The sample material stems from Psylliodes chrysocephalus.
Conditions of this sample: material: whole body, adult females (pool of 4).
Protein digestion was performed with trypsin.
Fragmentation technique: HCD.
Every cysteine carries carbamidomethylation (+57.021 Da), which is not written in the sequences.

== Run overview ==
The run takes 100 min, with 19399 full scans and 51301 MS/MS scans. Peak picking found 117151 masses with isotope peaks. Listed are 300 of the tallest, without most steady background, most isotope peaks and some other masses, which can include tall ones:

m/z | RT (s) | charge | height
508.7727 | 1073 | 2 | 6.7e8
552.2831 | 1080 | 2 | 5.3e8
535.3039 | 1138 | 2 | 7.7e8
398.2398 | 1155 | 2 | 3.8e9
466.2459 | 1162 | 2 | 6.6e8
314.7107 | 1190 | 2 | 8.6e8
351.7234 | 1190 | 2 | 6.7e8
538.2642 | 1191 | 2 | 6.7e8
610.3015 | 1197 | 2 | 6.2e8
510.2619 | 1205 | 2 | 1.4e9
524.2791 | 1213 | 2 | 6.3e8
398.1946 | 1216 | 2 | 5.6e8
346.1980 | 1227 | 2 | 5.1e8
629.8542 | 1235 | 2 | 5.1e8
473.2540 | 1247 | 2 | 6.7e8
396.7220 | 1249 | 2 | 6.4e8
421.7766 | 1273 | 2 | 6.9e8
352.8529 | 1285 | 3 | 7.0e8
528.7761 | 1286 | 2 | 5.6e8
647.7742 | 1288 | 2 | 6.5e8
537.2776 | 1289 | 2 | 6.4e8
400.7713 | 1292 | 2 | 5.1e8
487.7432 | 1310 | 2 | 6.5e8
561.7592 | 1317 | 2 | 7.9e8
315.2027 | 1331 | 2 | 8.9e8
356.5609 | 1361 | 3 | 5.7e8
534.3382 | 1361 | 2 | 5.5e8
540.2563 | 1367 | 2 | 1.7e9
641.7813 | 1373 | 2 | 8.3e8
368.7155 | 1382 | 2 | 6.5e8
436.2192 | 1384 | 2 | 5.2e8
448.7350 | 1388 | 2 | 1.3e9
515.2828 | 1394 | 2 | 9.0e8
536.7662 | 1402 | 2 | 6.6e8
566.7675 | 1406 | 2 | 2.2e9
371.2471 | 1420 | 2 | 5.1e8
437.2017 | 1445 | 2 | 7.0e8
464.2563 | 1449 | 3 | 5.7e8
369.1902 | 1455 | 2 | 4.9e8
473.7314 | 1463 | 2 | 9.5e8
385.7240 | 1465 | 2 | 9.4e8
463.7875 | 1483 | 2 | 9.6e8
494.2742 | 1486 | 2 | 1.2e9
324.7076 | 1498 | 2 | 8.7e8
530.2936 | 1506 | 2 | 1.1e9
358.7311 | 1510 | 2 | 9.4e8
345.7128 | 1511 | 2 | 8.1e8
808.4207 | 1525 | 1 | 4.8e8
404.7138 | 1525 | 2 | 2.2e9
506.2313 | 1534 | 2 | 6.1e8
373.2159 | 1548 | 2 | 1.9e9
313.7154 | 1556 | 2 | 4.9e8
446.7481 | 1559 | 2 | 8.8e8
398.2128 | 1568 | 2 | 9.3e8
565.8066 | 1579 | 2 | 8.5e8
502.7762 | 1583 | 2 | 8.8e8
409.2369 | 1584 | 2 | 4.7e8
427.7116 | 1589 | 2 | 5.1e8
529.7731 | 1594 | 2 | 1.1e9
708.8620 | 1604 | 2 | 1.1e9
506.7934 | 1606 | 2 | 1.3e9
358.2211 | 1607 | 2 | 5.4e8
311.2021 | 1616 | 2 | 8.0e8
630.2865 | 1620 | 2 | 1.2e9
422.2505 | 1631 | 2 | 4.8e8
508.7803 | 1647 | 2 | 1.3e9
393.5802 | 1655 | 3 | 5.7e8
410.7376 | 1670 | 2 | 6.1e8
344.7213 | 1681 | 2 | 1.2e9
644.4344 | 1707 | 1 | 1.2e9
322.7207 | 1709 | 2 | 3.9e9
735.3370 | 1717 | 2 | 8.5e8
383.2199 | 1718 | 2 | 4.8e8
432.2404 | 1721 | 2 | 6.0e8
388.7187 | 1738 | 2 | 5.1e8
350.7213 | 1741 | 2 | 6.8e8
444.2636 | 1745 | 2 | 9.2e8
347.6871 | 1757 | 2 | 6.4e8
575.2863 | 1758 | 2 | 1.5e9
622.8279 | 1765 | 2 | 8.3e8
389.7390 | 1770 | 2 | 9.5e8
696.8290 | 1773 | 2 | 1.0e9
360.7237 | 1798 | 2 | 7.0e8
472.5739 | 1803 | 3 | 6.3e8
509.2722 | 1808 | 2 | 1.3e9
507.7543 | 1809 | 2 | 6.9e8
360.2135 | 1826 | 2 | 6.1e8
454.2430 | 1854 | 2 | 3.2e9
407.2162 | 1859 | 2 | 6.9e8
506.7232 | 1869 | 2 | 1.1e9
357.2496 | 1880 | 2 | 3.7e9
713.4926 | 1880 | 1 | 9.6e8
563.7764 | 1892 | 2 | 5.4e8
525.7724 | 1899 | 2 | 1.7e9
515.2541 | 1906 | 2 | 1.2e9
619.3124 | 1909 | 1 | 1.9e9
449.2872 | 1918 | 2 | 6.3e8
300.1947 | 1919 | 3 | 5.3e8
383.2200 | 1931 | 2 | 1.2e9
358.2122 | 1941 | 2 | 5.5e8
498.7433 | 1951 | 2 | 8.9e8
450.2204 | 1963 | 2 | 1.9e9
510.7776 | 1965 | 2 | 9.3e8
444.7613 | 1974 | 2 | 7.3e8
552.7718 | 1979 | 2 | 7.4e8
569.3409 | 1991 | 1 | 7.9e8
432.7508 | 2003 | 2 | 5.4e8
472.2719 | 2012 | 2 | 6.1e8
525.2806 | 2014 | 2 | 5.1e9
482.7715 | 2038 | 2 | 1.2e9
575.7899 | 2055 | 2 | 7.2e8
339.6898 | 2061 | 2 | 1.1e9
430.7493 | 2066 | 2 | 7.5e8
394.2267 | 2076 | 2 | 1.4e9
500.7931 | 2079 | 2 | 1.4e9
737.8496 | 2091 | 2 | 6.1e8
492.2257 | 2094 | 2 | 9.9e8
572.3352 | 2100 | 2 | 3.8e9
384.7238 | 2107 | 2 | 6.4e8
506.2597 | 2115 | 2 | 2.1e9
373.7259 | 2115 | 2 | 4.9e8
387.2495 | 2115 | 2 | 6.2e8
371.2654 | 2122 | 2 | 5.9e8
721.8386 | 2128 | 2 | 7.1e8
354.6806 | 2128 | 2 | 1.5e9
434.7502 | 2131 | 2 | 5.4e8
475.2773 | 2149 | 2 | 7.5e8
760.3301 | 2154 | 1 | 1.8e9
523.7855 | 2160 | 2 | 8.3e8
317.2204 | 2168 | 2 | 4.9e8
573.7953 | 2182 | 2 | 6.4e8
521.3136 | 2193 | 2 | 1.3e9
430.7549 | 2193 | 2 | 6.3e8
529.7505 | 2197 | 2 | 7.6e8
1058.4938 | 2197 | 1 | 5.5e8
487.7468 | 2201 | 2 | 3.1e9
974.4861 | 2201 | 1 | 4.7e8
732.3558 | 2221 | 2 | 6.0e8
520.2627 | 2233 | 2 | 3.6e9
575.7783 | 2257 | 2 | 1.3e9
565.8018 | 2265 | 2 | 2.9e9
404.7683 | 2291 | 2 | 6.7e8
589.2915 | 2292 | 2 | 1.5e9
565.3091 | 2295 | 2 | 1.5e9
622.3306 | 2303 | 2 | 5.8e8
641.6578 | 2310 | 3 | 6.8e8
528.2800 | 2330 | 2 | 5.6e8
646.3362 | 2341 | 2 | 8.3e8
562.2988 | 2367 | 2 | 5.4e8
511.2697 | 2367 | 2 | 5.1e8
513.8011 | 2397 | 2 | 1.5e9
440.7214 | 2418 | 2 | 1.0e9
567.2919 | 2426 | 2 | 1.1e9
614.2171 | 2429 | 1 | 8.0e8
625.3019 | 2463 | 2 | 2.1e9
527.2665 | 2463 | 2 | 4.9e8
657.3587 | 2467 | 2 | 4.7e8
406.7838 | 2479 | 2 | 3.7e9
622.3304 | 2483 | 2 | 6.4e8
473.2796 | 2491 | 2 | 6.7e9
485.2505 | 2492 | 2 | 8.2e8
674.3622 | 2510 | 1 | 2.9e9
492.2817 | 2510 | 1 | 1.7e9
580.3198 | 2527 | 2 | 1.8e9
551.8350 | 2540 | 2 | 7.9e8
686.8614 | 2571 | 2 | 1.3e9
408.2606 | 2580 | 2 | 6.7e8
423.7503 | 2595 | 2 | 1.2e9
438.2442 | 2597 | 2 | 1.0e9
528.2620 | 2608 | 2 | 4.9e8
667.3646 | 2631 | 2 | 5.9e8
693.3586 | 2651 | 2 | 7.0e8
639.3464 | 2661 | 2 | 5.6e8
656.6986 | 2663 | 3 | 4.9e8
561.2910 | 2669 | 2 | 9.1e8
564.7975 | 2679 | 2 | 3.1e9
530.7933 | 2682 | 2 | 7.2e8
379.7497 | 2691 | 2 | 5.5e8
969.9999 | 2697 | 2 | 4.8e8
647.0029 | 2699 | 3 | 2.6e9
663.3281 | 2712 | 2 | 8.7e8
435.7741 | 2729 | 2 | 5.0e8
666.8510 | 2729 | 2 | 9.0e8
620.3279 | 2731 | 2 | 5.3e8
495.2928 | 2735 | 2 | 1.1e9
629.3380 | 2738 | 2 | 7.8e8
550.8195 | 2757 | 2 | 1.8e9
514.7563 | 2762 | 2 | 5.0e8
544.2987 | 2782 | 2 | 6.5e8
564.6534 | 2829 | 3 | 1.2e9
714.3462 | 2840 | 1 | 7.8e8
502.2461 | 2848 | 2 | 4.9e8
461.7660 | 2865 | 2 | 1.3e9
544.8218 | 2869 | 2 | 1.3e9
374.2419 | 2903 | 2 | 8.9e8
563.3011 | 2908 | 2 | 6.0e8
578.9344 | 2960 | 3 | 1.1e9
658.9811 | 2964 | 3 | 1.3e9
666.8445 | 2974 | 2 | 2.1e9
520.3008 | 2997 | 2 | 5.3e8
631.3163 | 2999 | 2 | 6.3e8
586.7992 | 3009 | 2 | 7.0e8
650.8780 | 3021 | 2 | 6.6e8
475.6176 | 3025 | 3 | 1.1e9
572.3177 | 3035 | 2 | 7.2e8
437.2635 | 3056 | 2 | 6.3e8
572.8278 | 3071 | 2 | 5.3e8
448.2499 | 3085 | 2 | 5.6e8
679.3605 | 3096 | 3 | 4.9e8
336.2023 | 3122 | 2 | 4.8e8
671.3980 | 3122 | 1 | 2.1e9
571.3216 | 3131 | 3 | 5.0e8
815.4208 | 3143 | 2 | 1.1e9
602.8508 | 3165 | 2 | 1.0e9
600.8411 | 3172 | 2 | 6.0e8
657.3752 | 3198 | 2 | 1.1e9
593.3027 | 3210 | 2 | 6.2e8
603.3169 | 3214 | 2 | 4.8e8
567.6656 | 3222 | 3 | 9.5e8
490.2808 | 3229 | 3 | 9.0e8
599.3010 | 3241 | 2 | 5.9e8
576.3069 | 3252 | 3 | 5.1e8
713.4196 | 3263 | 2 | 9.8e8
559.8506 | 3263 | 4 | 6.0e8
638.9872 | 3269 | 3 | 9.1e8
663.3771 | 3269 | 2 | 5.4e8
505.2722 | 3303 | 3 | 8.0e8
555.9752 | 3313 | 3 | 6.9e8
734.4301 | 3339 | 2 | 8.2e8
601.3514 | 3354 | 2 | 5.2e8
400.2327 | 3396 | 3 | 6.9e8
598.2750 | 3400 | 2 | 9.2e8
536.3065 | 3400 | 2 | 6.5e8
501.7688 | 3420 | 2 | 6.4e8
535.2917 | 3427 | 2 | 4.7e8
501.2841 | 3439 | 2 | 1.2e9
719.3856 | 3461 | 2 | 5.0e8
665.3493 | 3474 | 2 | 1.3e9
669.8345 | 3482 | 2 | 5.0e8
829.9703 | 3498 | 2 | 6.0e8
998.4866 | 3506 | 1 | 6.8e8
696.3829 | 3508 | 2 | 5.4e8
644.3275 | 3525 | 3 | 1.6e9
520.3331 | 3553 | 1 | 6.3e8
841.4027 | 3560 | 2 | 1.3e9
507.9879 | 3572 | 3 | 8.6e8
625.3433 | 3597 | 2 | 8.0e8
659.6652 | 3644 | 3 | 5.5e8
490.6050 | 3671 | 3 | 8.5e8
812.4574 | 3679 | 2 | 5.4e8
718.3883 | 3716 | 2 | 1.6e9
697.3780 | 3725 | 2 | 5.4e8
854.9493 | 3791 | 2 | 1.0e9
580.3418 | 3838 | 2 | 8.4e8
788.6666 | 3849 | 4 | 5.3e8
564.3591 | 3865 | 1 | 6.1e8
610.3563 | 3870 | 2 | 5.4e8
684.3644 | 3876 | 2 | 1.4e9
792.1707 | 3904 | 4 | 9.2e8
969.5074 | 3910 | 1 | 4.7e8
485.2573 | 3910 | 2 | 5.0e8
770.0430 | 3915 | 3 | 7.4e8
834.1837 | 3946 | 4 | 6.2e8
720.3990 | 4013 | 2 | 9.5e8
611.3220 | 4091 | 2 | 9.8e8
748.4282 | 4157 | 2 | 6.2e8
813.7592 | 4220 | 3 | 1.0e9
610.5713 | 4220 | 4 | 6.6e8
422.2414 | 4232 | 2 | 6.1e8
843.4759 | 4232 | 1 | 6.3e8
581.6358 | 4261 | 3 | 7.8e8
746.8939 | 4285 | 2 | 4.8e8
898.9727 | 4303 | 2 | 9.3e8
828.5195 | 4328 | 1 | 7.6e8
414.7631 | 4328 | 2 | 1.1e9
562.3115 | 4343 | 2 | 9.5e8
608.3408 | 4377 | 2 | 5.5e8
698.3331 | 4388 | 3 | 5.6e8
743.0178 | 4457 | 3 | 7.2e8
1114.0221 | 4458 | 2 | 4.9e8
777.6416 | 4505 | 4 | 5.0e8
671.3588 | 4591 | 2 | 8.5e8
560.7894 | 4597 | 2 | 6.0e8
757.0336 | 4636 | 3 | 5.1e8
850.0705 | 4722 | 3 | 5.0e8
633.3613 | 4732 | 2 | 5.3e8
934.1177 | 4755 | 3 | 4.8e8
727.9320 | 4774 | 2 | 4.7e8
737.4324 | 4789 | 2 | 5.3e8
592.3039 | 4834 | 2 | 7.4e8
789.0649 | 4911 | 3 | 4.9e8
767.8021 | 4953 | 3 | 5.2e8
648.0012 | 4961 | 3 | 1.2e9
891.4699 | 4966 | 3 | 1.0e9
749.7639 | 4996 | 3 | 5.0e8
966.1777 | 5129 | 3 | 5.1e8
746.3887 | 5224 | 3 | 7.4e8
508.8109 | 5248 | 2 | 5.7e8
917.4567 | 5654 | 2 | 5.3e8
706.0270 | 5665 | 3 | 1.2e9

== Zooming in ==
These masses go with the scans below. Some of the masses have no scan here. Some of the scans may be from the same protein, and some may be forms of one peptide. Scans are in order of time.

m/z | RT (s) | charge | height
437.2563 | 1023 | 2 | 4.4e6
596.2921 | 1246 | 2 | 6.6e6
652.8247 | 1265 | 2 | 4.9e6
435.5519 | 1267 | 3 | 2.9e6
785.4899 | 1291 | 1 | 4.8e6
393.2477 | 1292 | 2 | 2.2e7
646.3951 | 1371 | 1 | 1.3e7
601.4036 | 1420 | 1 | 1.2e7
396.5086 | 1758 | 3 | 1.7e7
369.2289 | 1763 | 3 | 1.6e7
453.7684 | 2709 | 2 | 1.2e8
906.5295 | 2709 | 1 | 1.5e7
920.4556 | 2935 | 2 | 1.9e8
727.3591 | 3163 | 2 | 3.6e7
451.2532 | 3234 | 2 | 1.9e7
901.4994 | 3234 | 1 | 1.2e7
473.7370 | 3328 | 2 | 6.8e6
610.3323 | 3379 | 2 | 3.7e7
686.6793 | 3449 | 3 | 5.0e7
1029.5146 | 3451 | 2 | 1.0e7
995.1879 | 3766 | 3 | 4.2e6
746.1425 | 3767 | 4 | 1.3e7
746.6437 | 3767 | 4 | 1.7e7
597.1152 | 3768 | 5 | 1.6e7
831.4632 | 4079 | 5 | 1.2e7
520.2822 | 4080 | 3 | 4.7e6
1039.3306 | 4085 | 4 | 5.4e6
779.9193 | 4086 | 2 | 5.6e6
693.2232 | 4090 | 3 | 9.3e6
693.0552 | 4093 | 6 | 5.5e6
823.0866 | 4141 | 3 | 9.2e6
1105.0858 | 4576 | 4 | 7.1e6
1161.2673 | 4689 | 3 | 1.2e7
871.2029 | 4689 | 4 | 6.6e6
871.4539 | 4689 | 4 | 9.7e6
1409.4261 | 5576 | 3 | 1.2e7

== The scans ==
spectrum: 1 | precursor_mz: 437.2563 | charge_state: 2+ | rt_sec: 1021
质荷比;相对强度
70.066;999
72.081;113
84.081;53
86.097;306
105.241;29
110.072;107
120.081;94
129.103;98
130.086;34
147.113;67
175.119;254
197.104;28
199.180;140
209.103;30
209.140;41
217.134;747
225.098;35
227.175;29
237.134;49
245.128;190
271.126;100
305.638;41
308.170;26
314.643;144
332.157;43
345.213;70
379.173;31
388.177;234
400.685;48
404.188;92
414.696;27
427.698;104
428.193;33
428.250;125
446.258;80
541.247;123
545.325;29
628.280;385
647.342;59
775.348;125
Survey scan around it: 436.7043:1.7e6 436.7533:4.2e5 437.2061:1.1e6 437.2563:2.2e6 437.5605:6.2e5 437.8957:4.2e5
Assignments:
mz,ion
147.11,y1+ +K
345.21,y3+ +PT
446.26,y4+ +T
545.33,y5+ +V
428.25,b4+
129.10,y1-H2O+
130.09,y1-NH3+
70.07,immonium P
72.08,immonium V
84.08,immonium K-NH3
86.10,immonium L/I
Proposed sequence: QSLVTPTK [95%]

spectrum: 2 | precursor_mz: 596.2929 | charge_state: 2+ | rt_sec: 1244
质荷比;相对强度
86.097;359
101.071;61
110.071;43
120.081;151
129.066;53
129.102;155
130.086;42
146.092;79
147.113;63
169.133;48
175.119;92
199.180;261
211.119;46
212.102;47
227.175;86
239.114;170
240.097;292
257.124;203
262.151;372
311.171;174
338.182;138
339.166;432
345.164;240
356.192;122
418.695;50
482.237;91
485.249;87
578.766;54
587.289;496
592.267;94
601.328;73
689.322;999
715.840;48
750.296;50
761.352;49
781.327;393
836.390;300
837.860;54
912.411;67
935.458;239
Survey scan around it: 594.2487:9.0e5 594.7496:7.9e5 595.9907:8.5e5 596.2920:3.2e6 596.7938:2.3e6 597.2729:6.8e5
Assignments:
mz,ion
175.12,y1+ +R
262.15,y2+ +S
592.27,y6+
689.32,y7+ +P
345.16,y7++
836.39,y8+ +F
418.70,y8++
935.46,y9+ +V
257.12,b2+ +QQ
356.19,b3+ +V
239.11,b2-H2O+
240.10,b2-NH3+
338.18,b3-H2O+
339.17,b3-NH3+
485.25,b4-H2O+
101.07,a1+
587.29,p-H2O++
212.10,internal PGG
120.08,immonium F
Proposed sequence: QQVFPGGTDSR [99%]

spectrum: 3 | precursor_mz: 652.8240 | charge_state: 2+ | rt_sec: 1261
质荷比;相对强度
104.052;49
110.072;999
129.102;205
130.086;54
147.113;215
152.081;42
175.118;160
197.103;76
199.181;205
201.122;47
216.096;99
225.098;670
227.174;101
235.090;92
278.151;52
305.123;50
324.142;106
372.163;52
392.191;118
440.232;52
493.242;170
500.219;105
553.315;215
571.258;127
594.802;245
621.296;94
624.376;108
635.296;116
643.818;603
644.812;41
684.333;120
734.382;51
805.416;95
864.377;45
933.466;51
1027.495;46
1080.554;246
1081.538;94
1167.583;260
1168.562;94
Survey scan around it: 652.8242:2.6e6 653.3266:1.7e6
Assignments:
mz,ion
147.11,y1+ +K
278.15,y2+ +M
392.19,y3+ +N
493.24,y4+ +T
621.30,y5+ +Q
734.38,y6+ +L
805.42,y7+ +A
933.47,y8+ +Q
1080.55,y9+ +F
1167.58,y10+ +S
225.10,b2+ +HS
372.16,b3+ +F
500.22,b4+ +Q
571.26,b5+ +A
684.33,b6+ +L
1027.50,b9+ +QTN
129.10,y1-H2O+
130.09,y1-NH3+
197.10,a2+
643.82,p-H2O++
216.10,internal TN
104.05,immonium M
110.07,immonium H
Proposed sequence: HSFQALQTNMK [99%]

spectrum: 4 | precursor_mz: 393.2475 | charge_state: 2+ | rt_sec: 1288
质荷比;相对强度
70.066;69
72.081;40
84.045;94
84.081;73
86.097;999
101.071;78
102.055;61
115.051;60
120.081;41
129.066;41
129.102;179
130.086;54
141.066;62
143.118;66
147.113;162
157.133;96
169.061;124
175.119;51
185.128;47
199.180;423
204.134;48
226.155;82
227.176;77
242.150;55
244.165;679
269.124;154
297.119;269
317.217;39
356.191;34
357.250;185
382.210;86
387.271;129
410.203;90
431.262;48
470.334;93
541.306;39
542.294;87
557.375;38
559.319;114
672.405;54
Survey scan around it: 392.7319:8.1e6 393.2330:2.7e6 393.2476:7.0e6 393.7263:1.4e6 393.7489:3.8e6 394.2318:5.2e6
Assignments:
mz,ion
147.11,y1+ +K
204.13,y2+ +G
317.22,y3+ +L
431.26,y4+ +N
559.32,y5+ +Q
672.41,y6+ +L
227.18,b2+ +LL
129.10,y1-H2O+
130.09,y1-NH3+
542.29,y5-NH3+
199.18,a2+
242.15,internal LQ
356.19,internal LQN
84.05,immonium Q-NH3
84.08,immonium K-NH3
86.10,immonium L/I
101.07,immonium Q
Proposed sequence: LLQNLGK [99%]

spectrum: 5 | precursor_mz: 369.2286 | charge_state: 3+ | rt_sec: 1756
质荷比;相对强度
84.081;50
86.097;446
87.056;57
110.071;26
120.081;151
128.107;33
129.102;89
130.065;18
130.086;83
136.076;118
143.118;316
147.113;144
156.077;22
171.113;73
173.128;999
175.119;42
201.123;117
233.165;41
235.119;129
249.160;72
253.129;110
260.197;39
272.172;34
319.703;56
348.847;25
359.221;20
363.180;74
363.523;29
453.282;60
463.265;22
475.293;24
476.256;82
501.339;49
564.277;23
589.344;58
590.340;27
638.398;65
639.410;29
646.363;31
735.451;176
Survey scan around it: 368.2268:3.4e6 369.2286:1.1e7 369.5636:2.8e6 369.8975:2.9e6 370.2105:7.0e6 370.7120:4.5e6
Assignments:
mz,ion
147.11,y1+ +K
260.20,y2+ +I
501.34,y4+ +QI
638.40,y5+ +H
319.70,y5++
735.45,y6+ +P
453.28,y8++ +GL
201.12,b2+ +SL
129.10,y1-H2O+
130.09,y1-NH3+
173.13,a2+
143.12,internal LG-CO
171.11,internal LG
235.12,internal PH
363.18,internal PHQ
589.34,internal PHQII
84.08,immonium K-NH3
86.10,immonium L/I
110.07,immonium H
Proposed sequence: SLGLPHQIIK [99%]

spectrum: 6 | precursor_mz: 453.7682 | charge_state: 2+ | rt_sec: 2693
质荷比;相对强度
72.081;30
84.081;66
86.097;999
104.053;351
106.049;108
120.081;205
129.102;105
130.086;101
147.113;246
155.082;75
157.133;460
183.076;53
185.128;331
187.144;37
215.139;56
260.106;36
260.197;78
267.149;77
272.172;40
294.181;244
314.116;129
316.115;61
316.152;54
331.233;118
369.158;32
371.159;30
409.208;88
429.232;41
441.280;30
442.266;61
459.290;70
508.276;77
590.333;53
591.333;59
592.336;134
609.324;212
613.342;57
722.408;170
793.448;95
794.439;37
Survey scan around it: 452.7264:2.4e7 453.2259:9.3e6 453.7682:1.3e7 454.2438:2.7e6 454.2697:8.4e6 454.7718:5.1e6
Assignments:
mz,ion
147.11,y1+ +K
294.18,y2+ +F
409.21,y3+ +D
508.28,y4+ +V
609.32,y5+ +T
722.41,y6+ +I
793.45,y7+ +A
185.13,b2+ +LA
129.10,y1-H2O+
130.09,y1-NH3+
157.13,a2+
187.14,internal IT-CO
215.14,internal IT
316.15,internal TVD
429.23,internal ITVD
72.08,immonium V
84.08,immonium K-NH3
86.10,immonium L/I
120.08,immonium F
Proposed sequence: LAITVDFK [99%]

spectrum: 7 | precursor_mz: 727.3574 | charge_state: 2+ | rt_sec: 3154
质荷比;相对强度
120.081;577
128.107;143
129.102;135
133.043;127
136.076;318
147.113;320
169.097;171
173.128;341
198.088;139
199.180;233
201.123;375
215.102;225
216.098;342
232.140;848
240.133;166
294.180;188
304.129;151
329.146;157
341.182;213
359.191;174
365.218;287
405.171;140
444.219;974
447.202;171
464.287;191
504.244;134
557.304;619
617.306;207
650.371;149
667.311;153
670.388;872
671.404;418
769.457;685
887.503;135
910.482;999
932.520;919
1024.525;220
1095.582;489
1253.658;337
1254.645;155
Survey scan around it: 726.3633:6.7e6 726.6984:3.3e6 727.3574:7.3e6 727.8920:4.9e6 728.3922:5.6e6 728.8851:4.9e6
Assignments:
mz,ion
147.11,y1+ +K
294.18,y2+ +F
365.22,y3+ +A
464.29,y4+ +V
650.37,y5+ +W
910.48,y7+ +PY
1024.53,y8+ +N
215.10,b2+ +VD
329.15,b3+ +N
129.10,y1-H2O+
447.20,internal PYW
617.31,internal PYWVA
120.08,immonium F
136.08,immonium Y
Proposed sequence: VDNTNPYWVAFK [99%]

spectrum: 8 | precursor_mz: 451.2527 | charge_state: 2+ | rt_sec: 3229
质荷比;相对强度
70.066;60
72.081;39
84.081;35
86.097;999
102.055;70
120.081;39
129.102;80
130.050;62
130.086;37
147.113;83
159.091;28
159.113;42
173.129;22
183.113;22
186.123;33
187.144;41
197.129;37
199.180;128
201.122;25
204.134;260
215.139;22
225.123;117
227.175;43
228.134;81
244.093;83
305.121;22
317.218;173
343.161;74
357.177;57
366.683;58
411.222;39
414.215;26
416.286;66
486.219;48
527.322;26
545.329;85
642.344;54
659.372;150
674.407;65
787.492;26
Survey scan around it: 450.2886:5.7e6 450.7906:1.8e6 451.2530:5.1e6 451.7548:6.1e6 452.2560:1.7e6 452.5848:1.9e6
Assignments:
mz,ion
147.11,y1+ +K
204.13,y2+ +G
317.22,y3+ +L
416.29,y4+ +V
545.33,y5+ +E
659.37,y6+ +N
130.05,b1+ +[Acetyl]-S
357.18,b3+ +LN
486.22,b4+ +E
129.10,y1-H2O+
130.09,y1-NH3+
186.12,y2-H2O+
527.32,y5-H2O+
642.34,y6-NH3+
225.12,b2-H2O+
102.06,a1+
215.14,a2+
228.13,internal LN
244.09,internal NE
343.16,internal NEV
72.08,immonium V
84.08,immonium K-NH3
86.10,immonium L/I
Proposed sequence: [Acetyl]-SLNEVLGK [99%]

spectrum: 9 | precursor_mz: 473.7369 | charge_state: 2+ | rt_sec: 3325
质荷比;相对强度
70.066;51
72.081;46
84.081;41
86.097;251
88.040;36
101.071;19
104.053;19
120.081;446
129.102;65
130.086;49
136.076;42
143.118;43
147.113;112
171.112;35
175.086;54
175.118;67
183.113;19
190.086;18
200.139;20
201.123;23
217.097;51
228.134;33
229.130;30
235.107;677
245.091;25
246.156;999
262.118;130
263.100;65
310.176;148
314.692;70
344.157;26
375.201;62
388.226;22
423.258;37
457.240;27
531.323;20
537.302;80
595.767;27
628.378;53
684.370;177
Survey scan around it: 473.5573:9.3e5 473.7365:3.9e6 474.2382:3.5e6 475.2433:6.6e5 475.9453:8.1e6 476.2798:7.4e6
Assignments:
mz,ion
147.11,y1+ +K
310.18,y2+ +Y
423.26,y3+ +I
537.30,y4+ +N
684.37,y5+ +F
263.10,b2+ +DF
129.10,y1-H2O+
130.09,y1-NH3+
245.09,b2-H2O+
88.04,a1+
235.11,a2+
200.14,internal NI-CO
228.13,internal NI
262.12,internal FN
375.20,internal FNI
84.08,immonium K-NH3
86.10,immonium L/I
120.08,immonium F
136.08,immonium Y
Proposed sequence: DFFNIYK [99%]

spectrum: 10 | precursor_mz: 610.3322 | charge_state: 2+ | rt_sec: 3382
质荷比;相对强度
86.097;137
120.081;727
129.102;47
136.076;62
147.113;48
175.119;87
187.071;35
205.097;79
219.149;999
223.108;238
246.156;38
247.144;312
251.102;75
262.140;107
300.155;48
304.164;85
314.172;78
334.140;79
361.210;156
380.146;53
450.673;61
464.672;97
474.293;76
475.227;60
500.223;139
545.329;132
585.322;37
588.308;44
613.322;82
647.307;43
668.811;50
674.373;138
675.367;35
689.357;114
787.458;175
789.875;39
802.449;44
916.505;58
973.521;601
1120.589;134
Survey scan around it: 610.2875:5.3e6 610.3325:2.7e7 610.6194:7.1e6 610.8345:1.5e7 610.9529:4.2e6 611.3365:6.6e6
Assignments:
mz,ion
147.11,y1+ +K
262.14,y2+ +D
361.21,y3+ +V
474.29,y4+ +I
545.33,y5+ +A
674.37,y6+ +E
787.46,y7+ +L
916.51,y8+ +E
973.52,y9+ +G
1120.59,y10+ +F
247.14,b2+ +VF
304.16,b3+ +G
129.10,y1-H2O+
219.15,a2+
187.07,internal GE
205.10,internal FG
300.16,internal GEL
314.17,internal LEA
334.14,internal FGE
86.10,immonium L/I
120.08,immonium F
Proposed sequence: VFGELEAIVDK [99%]

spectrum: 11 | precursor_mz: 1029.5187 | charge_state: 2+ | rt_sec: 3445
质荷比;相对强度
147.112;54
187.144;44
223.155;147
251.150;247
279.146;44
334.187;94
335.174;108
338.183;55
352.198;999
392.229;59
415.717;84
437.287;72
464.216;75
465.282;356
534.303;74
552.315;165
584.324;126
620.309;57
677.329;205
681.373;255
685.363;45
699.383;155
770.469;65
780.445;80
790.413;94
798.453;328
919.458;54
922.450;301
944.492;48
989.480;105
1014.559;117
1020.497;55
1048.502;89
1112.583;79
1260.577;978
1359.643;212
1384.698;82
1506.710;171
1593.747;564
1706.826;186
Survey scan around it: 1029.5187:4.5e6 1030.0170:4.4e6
Assignments:
mz,ion
147.11,y1+ +K
335.17,y3+ +GM
464.22,y4+ +E
620.31,y6+ +GV
677.33,y7+ +G
790.41,y8+ +I
919.46,y9+ +E
1048.50,y10+ +E
1260.58,y12+ +PD
1359.64,y13+ +V
1506.71,y14+ +F
1593.75,y15+ +S
1706.83,y16+ +I
922.45,y17++ +H
352.20,b3+ +TIH
465.28,b4+ +I
552.32,b5+ +S
699.38,b6+ +F
798.45,b7+ +V
334.19,b3-H2O+
534.30,b5-H2O+
681.37,b6-H2O+
780.45,b7-H2O+
187.14,a2+
437.29,a4+
1020.50,p-H2O++
223.16,internal IH-CO
251.15,internal IH
338.18,internal HIS
Proposed sequence: TIHISFVPDEEIGGVEGMK [99%]

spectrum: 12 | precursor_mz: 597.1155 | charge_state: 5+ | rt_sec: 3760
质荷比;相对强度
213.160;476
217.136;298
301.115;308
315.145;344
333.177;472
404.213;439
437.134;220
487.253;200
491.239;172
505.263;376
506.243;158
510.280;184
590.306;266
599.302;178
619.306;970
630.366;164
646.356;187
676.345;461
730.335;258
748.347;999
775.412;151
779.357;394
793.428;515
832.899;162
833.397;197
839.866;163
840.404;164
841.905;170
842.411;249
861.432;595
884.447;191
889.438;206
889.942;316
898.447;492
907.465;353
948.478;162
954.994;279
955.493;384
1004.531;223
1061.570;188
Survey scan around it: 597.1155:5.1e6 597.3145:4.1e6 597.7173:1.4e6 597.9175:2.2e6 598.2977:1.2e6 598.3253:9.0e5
Assignments:
mz,ion
333.18,y3+ +GEK
404.21,y4+ +A
505.26,y5+ +T
619.31,y6+ +N
748.35,y7+ +E
861.43,y8+ +L
907.47,y18++
775.41,y22+++
213.16,b2+ +VI
1004.53,b18++
730.34,y7-H2O+
676.35,y13-NH3++
954.99,y19-H2O++
955.49,y19-NH3++
315.15,internal WQ
Proposed sequence: VIWQMLFHIPGHPGHGSLLLENTAGEK [90%]

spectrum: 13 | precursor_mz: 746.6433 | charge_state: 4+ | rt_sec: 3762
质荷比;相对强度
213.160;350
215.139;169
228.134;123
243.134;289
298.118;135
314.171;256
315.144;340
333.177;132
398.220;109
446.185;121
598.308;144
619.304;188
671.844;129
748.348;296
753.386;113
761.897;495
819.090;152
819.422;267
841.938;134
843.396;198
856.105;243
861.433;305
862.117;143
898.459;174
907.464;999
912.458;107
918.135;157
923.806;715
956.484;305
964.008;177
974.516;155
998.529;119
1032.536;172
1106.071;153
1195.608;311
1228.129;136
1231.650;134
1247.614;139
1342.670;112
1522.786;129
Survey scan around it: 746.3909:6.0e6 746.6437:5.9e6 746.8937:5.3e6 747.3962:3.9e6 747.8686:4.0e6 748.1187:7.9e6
Assignments:
mz,ion
333.18,y3+ +GEK
619.30,y6+ +NTA
748.35,y7+ +E
861.43,y8+ +L
974.52,y9+ +L
1231.65,y12+ +GSL
1522.79,y15+ +PGH
761.90,y15++
907.46,y18++ +PGH
964.01,y19++ +I
1032.54,y20++ +H
1106.07,y21++ +F
1228.13,y23++ +ML
819.09,y23+++
923.81,y25+++ +WQ
213.16,b2+ +VI
753.39,y15-NH3++
898.46,y18-H2O++
215.14,internal LE-CO
243.13,internal LE
315.14,internal WQ
398.22,internal LFH
446.19,internal WQM
819.42,y23+++ M+1
Proposed sequence: VIWQMLFHIPGHPGHGSLLLENTAGEK isolated at M+2 [98%]

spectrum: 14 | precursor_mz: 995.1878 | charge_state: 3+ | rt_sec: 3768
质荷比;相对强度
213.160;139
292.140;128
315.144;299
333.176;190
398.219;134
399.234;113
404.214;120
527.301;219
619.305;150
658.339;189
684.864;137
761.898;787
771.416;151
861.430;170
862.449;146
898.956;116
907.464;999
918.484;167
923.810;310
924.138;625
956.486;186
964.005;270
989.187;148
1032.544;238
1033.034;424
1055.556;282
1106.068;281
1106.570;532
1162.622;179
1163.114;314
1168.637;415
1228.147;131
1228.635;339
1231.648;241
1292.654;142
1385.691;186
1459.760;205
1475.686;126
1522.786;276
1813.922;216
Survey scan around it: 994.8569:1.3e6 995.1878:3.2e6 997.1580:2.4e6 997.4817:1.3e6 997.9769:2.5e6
Assignments:
mz,ion
333.18,y3+ +GEK
404.21,y4+ +A
619.31,y6+ +NT
861.43,y8+ +LE
1231.65,y12+
684.86,y13++ +H
1522.79,y15+ +PG
761.90,y15++
1813.92,y18+ +PGH
907.46,y18++
964.01,y19++ +I
1032.54,y20++ +H
1106.07,y21++ +F
1162.62,y22++ +L
1228.15,y23++ +M
923.81,y25+++ +WQ
213.16,b2+ +VI
399.23,b3+ +W
527.30,b4+ +Q
658.34,b5+ +M
771.42,b6+ +L
918.48,b7+ +F
1055.56,b8+ +H
1168.64,b9+ +I
1459.76,b12+ +PGH
956.49,y9-H2O+
898.96,y18-NH3++
292.14,internal PGH
315.14,internal WQ
398.22,internal LFH
924.14,y25+++ M+1
1106.57,y21++ M+1
1163.11,y22++ M+1
Proposed sequence: VIWQMLFHIPGHPGHGSLLLENTAGEK isolated at M+2 [99%]

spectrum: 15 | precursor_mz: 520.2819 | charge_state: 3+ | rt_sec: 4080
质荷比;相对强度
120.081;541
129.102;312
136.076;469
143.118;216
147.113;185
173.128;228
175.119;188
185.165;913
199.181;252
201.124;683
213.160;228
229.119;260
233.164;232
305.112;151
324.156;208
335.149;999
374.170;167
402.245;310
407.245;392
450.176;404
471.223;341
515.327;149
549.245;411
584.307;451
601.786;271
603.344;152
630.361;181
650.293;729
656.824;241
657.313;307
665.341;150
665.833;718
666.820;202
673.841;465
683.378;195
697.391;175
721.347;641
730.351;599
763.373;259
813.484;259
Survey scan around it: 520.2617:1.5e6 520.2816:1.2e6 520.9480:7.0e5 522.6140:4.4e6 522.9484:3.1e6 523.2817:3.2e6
Assignments:
mz,ion
175.12,y1+ +R
335.15,y2+ +C
450.18,y3+ +D
549.25,y4+ +V
650.29,y5+ +T
763.37,y6+ +L
673.84,y11++
213.16,b2+ +VI
683.38,b6+
185.17,a2+
324.16,internal PPE
374.17,internal PEF
471.22,internal PPEF
584.31,internal PPEFI
697.39,internal PPEFIL
120.08,immonium F
Proposed sequence: VIPPEFILTVDCR [99%]

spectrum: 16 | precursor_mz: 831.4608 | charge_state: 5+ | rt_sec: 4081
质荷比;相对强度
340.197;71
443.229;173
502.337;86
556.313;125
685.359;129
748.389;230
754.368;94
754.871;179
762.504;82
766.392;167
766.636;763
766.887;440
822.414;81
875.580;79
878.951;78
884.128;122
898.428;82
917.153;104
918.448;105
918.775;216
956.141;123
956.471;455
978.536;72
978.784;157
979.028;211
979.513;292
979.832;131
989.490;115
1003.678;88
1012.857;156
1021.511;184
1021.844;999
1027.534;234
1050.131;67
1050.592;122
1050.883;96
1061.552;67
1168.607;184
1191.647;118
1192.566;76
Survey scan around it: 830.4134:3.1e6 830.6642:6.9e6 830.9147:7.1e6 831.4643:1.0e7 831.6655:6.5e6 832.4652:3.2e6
Assignments:
mz,ion
748.39,y6+
1061.55,y9+ +DVV
822.41,y14++
878.95,y15++ +L
979.03,y17++ +SI
1027.53,y18++ +P
685.36,y18+++
1168.61,y21++ +PNA
884.13,y24+++ +GKE
917.15,y25+++ +V
1012.86,y27+++ +TW
1003.68,b9+
502.34,b9++
1050.13,b19++
340.20,internal KPN
Proposed sequence: IKPNKPIVIITWVGKEPNAPSILLNSHMDVVPVFEEK isolated at M+1 [80%]; alternatively IKPNKPIVIITWVGKEPN[Deamidated]APSILLNSHMDVVPVFEEK [5%]

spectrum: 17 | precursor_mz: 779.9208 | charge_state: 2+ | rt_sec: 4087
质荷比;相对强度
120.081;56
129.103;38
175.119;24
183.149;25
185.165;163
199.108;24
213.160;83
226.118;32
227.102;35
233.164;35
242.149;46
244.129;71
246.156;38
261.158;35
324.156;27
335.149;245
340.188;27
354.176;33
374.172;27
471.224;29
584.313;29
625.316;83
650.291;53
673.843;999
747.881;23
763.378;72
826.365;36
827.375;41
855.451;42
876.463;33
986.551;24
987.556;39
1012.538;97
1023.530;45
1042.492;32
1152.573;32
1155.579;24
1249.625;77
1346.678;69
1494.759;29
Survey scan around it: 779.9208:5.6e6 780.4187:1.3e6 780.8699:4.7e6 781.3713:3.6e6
The same neutral mass as scan 15, in a different charge state and at about the same time. The peaks in common include that scan's b2+, y1+, y2+, y5+, y6+ and y11++.
Assignments:
mz,ion
175.12,y1+ +R
335.15,y2+ +C
650.29,y5+ +TVD
763.38,y6+ +L
876.46,y7+ +I
1023.53,y8+ +F
1152.57,y9+ +E
1249.63,y10+ +P
625.32,y10++
1346.68,y11+ +P
673.84,y11++
213.16,b2+ +VI
185.17,a2+
199.11,internal PE-CO
227.10,internal PE
233.16,internal FI-CO
261.16,internal FI
324.16,internal PPE
374.17,internal PEF
471.22,internal PPEF
120.08,immonium F
Proposed sequence: VIPPEFILTVDCR [99%]

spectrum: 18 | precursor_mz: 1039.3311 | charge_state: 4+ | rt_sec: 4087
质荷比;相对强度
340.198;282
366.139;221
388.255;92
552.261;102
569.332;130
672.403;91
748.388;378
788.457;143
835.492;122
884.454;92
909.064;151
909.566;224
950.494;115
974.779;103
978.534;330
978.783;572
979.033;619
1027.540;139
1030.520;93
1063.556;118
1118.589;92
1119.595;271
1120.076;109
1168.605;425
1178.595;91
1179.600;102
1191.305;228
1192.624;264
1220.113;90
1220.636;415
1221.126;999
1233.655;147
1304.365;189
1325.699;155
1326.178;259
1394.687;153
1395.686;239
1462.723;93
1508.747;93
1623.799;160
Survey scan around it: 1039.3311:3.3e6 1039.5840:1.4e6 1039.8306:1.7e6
Assignments:
mz,ion
552.26,y4+
748.39,y6+ +PV
1027.54,y18++
1120.08,y20++ +NA
1168.61,y21++ +P
1325.70,y24++ +GKE
1191.31,y32+++
1304.37,y35+++ +PNK
978.53,y35++++
909.06,b16++
340.20,internal KPN
909.57,b16++ M+1
978.78,y35++++ M+1
979.03,y35++++ M+2
Proposed sequence: IKPNKPIVIITWVGKEPNAPSILLNSHMDVVPVFEEK isolated at M+2 [60%]

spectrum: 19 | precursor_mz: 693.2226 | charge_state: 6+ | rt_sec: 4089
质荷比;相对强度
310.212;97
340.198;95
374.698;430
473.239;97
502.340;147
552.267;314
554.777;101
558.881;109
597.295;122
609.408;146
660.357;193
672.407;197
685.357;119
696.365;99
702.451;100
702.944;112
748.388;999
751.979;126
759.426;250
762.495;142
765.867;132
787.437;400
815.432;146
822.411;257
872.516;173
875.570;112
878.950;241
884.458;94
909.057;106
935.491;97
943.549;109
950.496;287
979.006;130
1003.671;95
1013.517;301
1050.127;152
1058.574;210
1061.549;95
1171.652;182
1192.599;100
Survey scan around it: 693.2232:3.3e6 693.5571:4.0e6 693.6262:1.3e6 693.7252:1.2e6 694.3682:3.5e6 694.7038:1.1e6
Assignments:
mz,ion
552.27,y4+
748.39,y6+ +PV
374.70,y6++
1061.55,y9+ +DVV
1192.60,y10+ +M
765.87,y13++ +NSH
822.41,y14++ +L
878.95,y15++ +L
935.49,y16++ +I
979.01,y17++ +S
685.36,y18+++ +P
1003.67,b9+
502.34,b9++
558.88,b10++ +I
609.41,b11++ +T
702.45,b12++ +W
751.98,b13++ +V
909.06,b16++ +GKE
1050.13,b19++ +PNA
310.21,internal PIV
340.20,internal KPN
473.24,internal PVFE
Proposed sequence: IKPNKPIVIITWVGKEPNAPSILLNSHMDVVPVFEEK isolated at M+2 [90%]

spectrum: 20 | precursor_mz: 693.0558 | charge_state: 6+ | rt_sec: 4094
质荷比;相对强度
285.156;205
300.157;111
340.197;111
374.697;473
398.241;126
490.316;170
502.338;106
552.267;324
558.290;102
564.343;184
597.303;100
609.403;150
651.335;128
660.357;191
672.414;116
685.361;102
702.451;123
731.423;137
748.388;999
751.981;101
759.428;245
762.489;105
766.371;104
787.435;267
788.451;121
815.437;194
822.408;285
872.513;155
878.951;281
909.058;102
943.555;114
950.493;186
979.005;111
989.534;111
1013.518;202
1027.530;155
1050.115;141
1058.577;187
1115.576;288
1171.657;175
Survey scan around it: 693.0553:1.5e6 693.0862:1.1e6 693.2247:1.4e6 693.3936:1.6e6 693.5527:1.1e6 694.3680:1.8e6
Assignments:
mz,ion
552.27,y4+
651.34,y5+ +V
748.39,y6+ +P
374.70,y6++
822.41,y14++
878.95,y15++ +L
979.01,y17++ +SI
1027.53,y18++ +P
685.36,y18+++
502.34,b9++
609.40,b11++ +IT
751.98,b13++ +WV
909.06,b16++ +GKE
1050.12,b19++ +PNA
340.20,internal KPN
Proposed sequence: IKPNKPIVIITWVGKEPNAPSILLNSHMDVVPVFEEK isolated at M+1 [90%]

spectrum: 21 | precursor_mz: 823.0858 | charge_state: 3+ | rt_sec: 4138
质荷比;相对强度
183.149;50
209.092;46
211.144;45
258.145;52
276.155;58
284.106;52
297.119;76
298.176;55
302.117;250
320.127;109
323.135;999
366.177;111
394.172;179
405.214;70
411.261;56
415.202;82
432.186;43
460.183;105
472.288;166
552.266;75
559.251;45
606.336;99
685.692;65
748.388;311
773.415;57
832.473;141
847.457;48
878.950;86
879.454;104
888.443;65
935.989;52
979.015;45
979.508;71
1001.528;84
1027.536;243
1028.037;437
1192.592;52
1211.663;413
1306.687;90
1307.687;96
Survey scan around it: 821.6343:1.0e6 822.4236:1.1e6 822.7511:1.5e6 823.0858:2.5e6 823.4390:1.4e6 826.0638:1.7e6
Assignments:
mz,ion
276.16,y2+ +EK
552.27,y4+ +FE
748.39,y6+ +PV
847.46,y7+ +V
1192.59,y10+ +MDV
878.95,y15++
979.02,y17++ +SI
1027.54,y18++ +P
258.15,y2-H2O+
209.09,b2-H2O+
323.14,b3-H2O+
394.17,b4-H2O+
298.18,internal PSI
411.26,internal PSIL
879.45,y15++ M+1
979.51,y17++ M+1
1028.04,y18++ M+1
Proposed sequence: EPNAPSILLNSHMDVVPVFEEK isolated at M+2 [90%]

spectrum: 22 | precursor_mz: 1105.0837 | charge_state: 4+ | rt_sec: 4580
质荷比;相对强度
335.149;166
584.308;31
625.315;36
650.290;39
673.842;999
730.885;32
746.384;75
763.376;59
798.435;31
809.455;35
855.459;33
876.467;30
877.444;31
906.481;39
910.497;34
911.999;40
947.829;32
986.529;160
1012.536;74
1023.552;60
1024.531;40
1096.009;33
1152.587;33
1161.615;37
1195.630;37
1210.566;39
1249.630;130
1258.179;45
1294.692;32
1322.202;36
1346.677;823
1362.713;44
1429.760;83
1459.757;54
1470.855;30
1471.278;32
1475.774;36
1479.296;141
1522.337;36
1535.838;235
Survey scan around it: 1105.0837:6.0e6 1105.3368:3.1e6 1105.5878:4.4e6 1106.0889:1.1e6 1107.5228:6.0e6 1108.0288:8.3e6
Assignments:
mz,ion
335.15,y2+ +CR
650.29,y5+ +TVD
763.38,y6+ +L
876.47,y7+ +I
1152.59,y9+ +EF
1249.63,y10+ +P
625.32,y10++
1346.68,y11+ +P
673.84,y11++
1459.76,y12+ +I
809.46,b7+
910.50,b8+ +T
1195.63,b11+ +IGD
1294.69,b12+ +V
798.44,b15++ +TTV
855.46,b16++ +N
912.00,b17++ +L
1258.18,b24++
1322.20,b25++ +Q
1429.76,b27++ +TN
1479.30,b28++ +V
986.53,b28+++
1535.84,b29++ +I
584.31,internal PPEFI
Proposed sequence: LKENPNLTIGDVTTVNLTQIHGGVQTNVIPPEFILTVDCR isolated at M+1 [90%]

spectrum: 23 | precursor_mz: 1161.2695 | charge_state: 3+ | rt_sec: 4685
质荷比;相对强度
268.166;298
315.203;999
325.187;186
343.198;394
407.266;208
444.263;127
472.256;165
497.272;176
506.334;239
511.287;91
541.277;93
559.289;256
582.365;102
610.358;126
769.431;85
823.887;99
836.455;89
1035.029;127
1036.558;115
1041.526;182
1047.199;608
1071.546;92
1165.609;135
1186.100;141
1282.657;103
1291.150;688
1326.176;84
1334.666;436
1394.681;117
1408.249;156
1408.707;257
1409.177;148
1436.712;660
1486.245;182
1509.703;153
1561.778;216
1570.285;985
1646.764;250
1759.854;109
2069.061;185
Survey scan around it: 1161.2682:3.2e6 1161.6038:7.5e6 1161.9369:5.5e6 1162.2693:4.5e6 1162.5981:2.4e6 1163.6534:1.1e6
Assignments:
mz,ion
407.27,y3+ +FLK
506.33,y4+ +V
836.46,y7+ +NTD
1036.56,y9+ +SL
1165.61,y10+ +E
1394.68,y12+ +ND
1509.70,y13+ +D
1646.76,y14+ +H
823.89,y14++
1759.85,y15+ +L
2069.06,y18+ +PVL
1035.03,y18++
1186.10,y21++ +SNT
1291.15,y23++ +PI
1334.67,y24++ +S
1436.71,y26++ +GF
1486.25,y27++ +V
1570.29,y29++ +PA
343.20,b4+
511.29,b6+ +PA
610.36,b7+ +V
1282.66,y23-NH3++
1326.18,y24-NH3++
1561.78,y29-NH3++
325.19,b4-H2O+
315.20,a4+
268.17,internal GIP
472.26,internal PAVGF
559.29,internal PAVGFS
Proposed sequence: TAGIPAVGFSPISNTPVLLHDNDESLNTDVFLK [99%]

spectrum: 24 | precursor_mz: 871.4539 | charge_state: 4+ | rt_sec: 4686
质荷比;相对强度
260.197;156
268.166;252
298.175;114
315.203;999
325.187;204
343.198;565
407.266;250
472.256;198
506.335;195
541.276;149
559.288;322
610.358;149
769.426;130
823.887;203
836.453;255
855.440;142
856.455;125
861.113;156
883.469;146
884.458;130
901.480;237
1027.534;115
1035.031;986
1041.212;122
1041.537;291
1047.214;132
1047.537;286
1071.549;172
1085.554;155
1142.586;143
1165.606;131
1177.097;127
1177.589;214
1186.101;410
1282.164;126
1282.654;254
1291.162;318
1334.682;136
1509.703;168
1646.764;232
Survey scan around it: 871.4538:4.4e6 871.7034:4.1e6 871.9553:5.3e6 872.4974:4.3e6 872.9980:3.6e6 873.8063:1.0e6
Assignments:
mz,ion
260.20,y2+ +LK
407.27,y3+ +F
506.34,y4+ +V
836.45,y7+ +NTD
1165.61,y10+ +ESL
1509.70,y13+ +DND
1646.76,y14+ +H
823.89,y14++
1035.03,y18++
1085.55,y19++ +T
1142.59,y20++ +N
1186.10,y21++ +S
1291.16,y23++ +PI
861.11,y23+++
1334.68,y24++ +S
1047.21,y29+++
343.20,b4+
610.36,b7+ +PAV
901.48,b10+ +GFS
1177.10,y21-H2O++
1177.59,y21-NH3++
1282.16,y23-H2O++
1282.65,y23-NH3++
325.19,b4-H2O+
883.47,b10-H2O+
315.20,a4+
268.17,internal GIP
298.18,internal SPI
472.26,internal PAVGF
559.29,internal PAVGFS
Proposed sequence: TAGIPAVGFSPISNTPVLLHDNDESLNTDVFLK isolated at M+1 [90%]

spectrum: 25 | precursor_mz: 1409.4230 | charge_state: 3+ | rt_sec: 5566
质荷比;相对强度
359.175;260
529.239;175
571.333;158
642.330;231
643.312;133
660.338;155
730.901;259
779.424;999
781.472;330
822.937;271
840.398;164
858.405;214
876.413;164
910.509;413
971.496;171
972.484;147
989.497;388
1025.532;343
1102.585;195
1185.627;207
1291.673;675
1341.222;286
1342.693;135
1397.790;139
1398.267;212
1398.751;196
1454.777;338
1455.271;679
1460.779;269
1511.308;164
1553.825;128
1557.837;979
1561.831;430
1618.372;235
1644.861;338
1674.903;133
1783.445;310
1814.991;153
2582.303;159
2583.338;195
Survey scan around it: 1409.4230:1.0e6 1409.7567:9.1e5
Assignments: none
Proposed sequence: not identified

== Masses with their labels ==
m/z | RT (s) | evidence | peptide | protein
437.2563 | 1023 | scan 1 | QSLVTPTK | N-acyl-aliphatic-L-amino acid amidohydrolase (A0A9P0DDZ4)
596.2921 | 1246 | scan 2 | QQVFPGGTDSR | N-acyl-aliphatic-L-amino acid amidohydrolase (A0A9P0DDZ4)
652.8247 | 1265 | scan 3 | HSFQALQTNMK | Endophilin-A (A0A9P0GBG8)
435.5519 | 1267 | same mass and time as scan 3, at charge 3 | HSFQALQTNMK | Endophilin-A (A0A9P0GBG8)
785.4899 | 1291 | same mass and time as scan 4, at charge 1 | LLQNLGK | Endophilin-A (A0A9P0GBG8)
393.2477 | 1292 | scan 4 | LLQNLGK | Endophilin-A (A0A9P0GBG8)
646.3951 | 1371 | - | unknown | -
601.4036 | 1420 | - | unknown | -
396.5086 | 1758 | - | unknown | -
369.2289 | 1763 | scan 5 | SLGLPHQIIK | N-acyl-aliphatic-L-amino acid amidohydrolase (A0A9P0DDZ4)
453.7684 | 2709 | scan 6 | LAITVDFK | N-acyl-aliphatic-L-amino acid amidohydrolase (A0A9P0DDZ4)
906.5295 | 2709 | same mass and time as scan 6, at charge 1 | LAITVDFK | N-acyl-aliphatic-L-amino acid amidohydrolase (A0A9P0DDZ4)
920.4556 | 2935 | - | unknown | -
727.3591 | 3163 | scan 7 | VDNTNPYWVAFK | N-acyl-aliphatic-L-amino acid amidohydrolase (A0A9P0DDZ4)
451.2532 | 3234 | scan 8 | [Acetyl]-SLNEVLGK | Lipocalin/cytosolic fatty-acid binding domain-containing protein (A0A9P0CXM5)
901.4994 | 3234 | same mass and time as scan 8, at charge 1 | [Acetyl]-SLNEVLGK | Lipocalin/cytosolic fatty-acid binding domain-containing protein (A0A9P0CXM5)
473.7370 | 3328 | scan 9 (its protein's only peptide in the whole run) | DFFNIYK | Lipase domain-containing protein (A0A9P0G961) (rests on one peptide)
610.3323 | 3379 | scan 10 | VFGELEAIVDK | Endophilin-A (A0A9P0GBG8)
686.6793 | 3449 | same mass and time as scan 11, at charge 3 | TIHISFVPDEEIGGVEGMK | N-acyl-aliphatic-L-amino acid amidohydrolase (A0A9P0DDZ4)
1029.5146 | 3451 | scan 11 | TIHISFVPDEEIGGVEGMK | N-acyl-aliphatic-L-amino acid amidohydrolase (A0A9P0DDZ4)
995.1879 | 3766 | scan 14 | VIWQMLFHIPGHPGHGSLLLENTAGEK isolated at M+2 | N-acyl-aliphatic-L-amino acid amidohydrolase (A0A9P0DDZ4)
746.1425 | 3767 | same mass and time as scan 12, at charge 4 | VIWQMLFHIPGHPGHGSLLLENTAGEK | N-acyl-aliphatic-L-amino acid amidohydrolase (A0A9P0DDZ4)
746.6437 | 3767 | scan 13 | VIWQMLFHIPGHPGHGSLLLENTAGEK isolated at M+2 | N-acyl-aliphatic-L-amino acid amidohydrolase (A0A9P0DDZ4)
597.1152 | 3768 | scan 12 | VIWQMLFHIPGHPGHGSLLLENTAGEK | N-acyl-aliphatic-L-amino acid amidohydrolase (A0A9P0DDZ4)
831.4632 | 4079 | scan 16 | IKPNKPIVIITWVGKEPNAPSILLNSHMDVVPVFEEK isolated at M+1 (uncertain) | N-acyl-aliphatic-L-amino acid amidohydrolase (A0A9P0DDZ4)
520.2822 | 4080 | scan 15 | VIPPEFILTVDCR | N-acyl-aliphatic-L-amino acid amidohydrolase (A0A9P0DDZ4)
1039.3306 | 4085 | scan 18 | IKPNKPIVIITWVGKEPNAPSILLNSHMDVVPVFEEK isolated at M+2 (uncertain) | N-acyl-aliphatic-L-amino acid amidohydrolase (A0A9P0DDZ4), if the peptide is right
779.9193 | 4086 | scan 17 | VIPPEFILTVDCR | N-acyl-aliphatic-L-amino acid amidohydrolase (A0A9P0DDZ4)
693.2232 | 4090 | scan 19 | IKPNKPIVIITWVGKEPNAPSILLNSHMDVVPVFEEK isolated at M+2 | N-acyl-aliphatic-L-amino acid amidohydrolase (A0A9P0DDZ4)
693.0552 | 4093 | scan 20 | IKPNKPIVIITWVGKEPNAPSILLNSHMDVVPVFEEK isolated at M+1 | N-acyl-aliphatic-L-amino acid amidohydrolase (A0A9P0DDZ4)
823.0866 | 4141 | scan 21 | EPNAPSILLNSHMDVVPVFEEK isolated at M+2 | N-acyl-aliphatic-L-amino acid amidohydrolase (A0A9P0DDZ4)
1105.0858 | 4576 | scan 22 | LKENPNLTIGDVTTVNLTQIHGGVQTNVIPPEFILTVDCR isolated at M+1 | N-acyl-aliphatic-L-amino acid amidohydrolase (A0A9P0DDZ4)
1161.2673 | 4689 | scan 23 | TAGIPAVGFSPISNTPVLLHDNDESLNTDVFLK | N-acyl-aliphatic-L-amino acid amidohydrolase (A0A9P0DDZ4)
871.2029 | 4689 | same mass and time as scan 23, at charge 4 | TAGIPAVGFSPISNTPVLLHDNDESLNTDVFLK | N-acyl-aliphatic-L-amino acid amidohydrolase (A0A9P0DDZ4)
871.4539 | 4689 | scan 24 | TAGIPAVGFSPISNTPVLLHDNDESLNTDVFLK isolated at M+1 | N-acyl-aliphatic-L-amino acid amidohydrolase (A0A9P0DDZ4)
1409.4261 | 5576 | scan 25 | unknown | -

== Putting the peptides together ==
- Scans 1, 2, 5, 6, 7, 11, 12, 13, 14, 15, 16, 17, 19, 20, 21, 22, 23 and 24: 12 peptides of N-acyl-aliphatic-L-amino acid amidohydrolase (PSYICH_LOCUS15695, A0A9P0DDZ4). These scans cover residues 48-94, 142-160, 196-222, 241-288, 313-332, 344-354 and 358-390 of its 410 residues. Scan 18 may belong here too.
- Scans 3, 4 and 10: 3 peptides of Endophilin-A (PSYICH_LOCUS9731, A0A9P0GBG8). These scans cover residues 24-30, 150-160 and 224-234 of its 470 residues.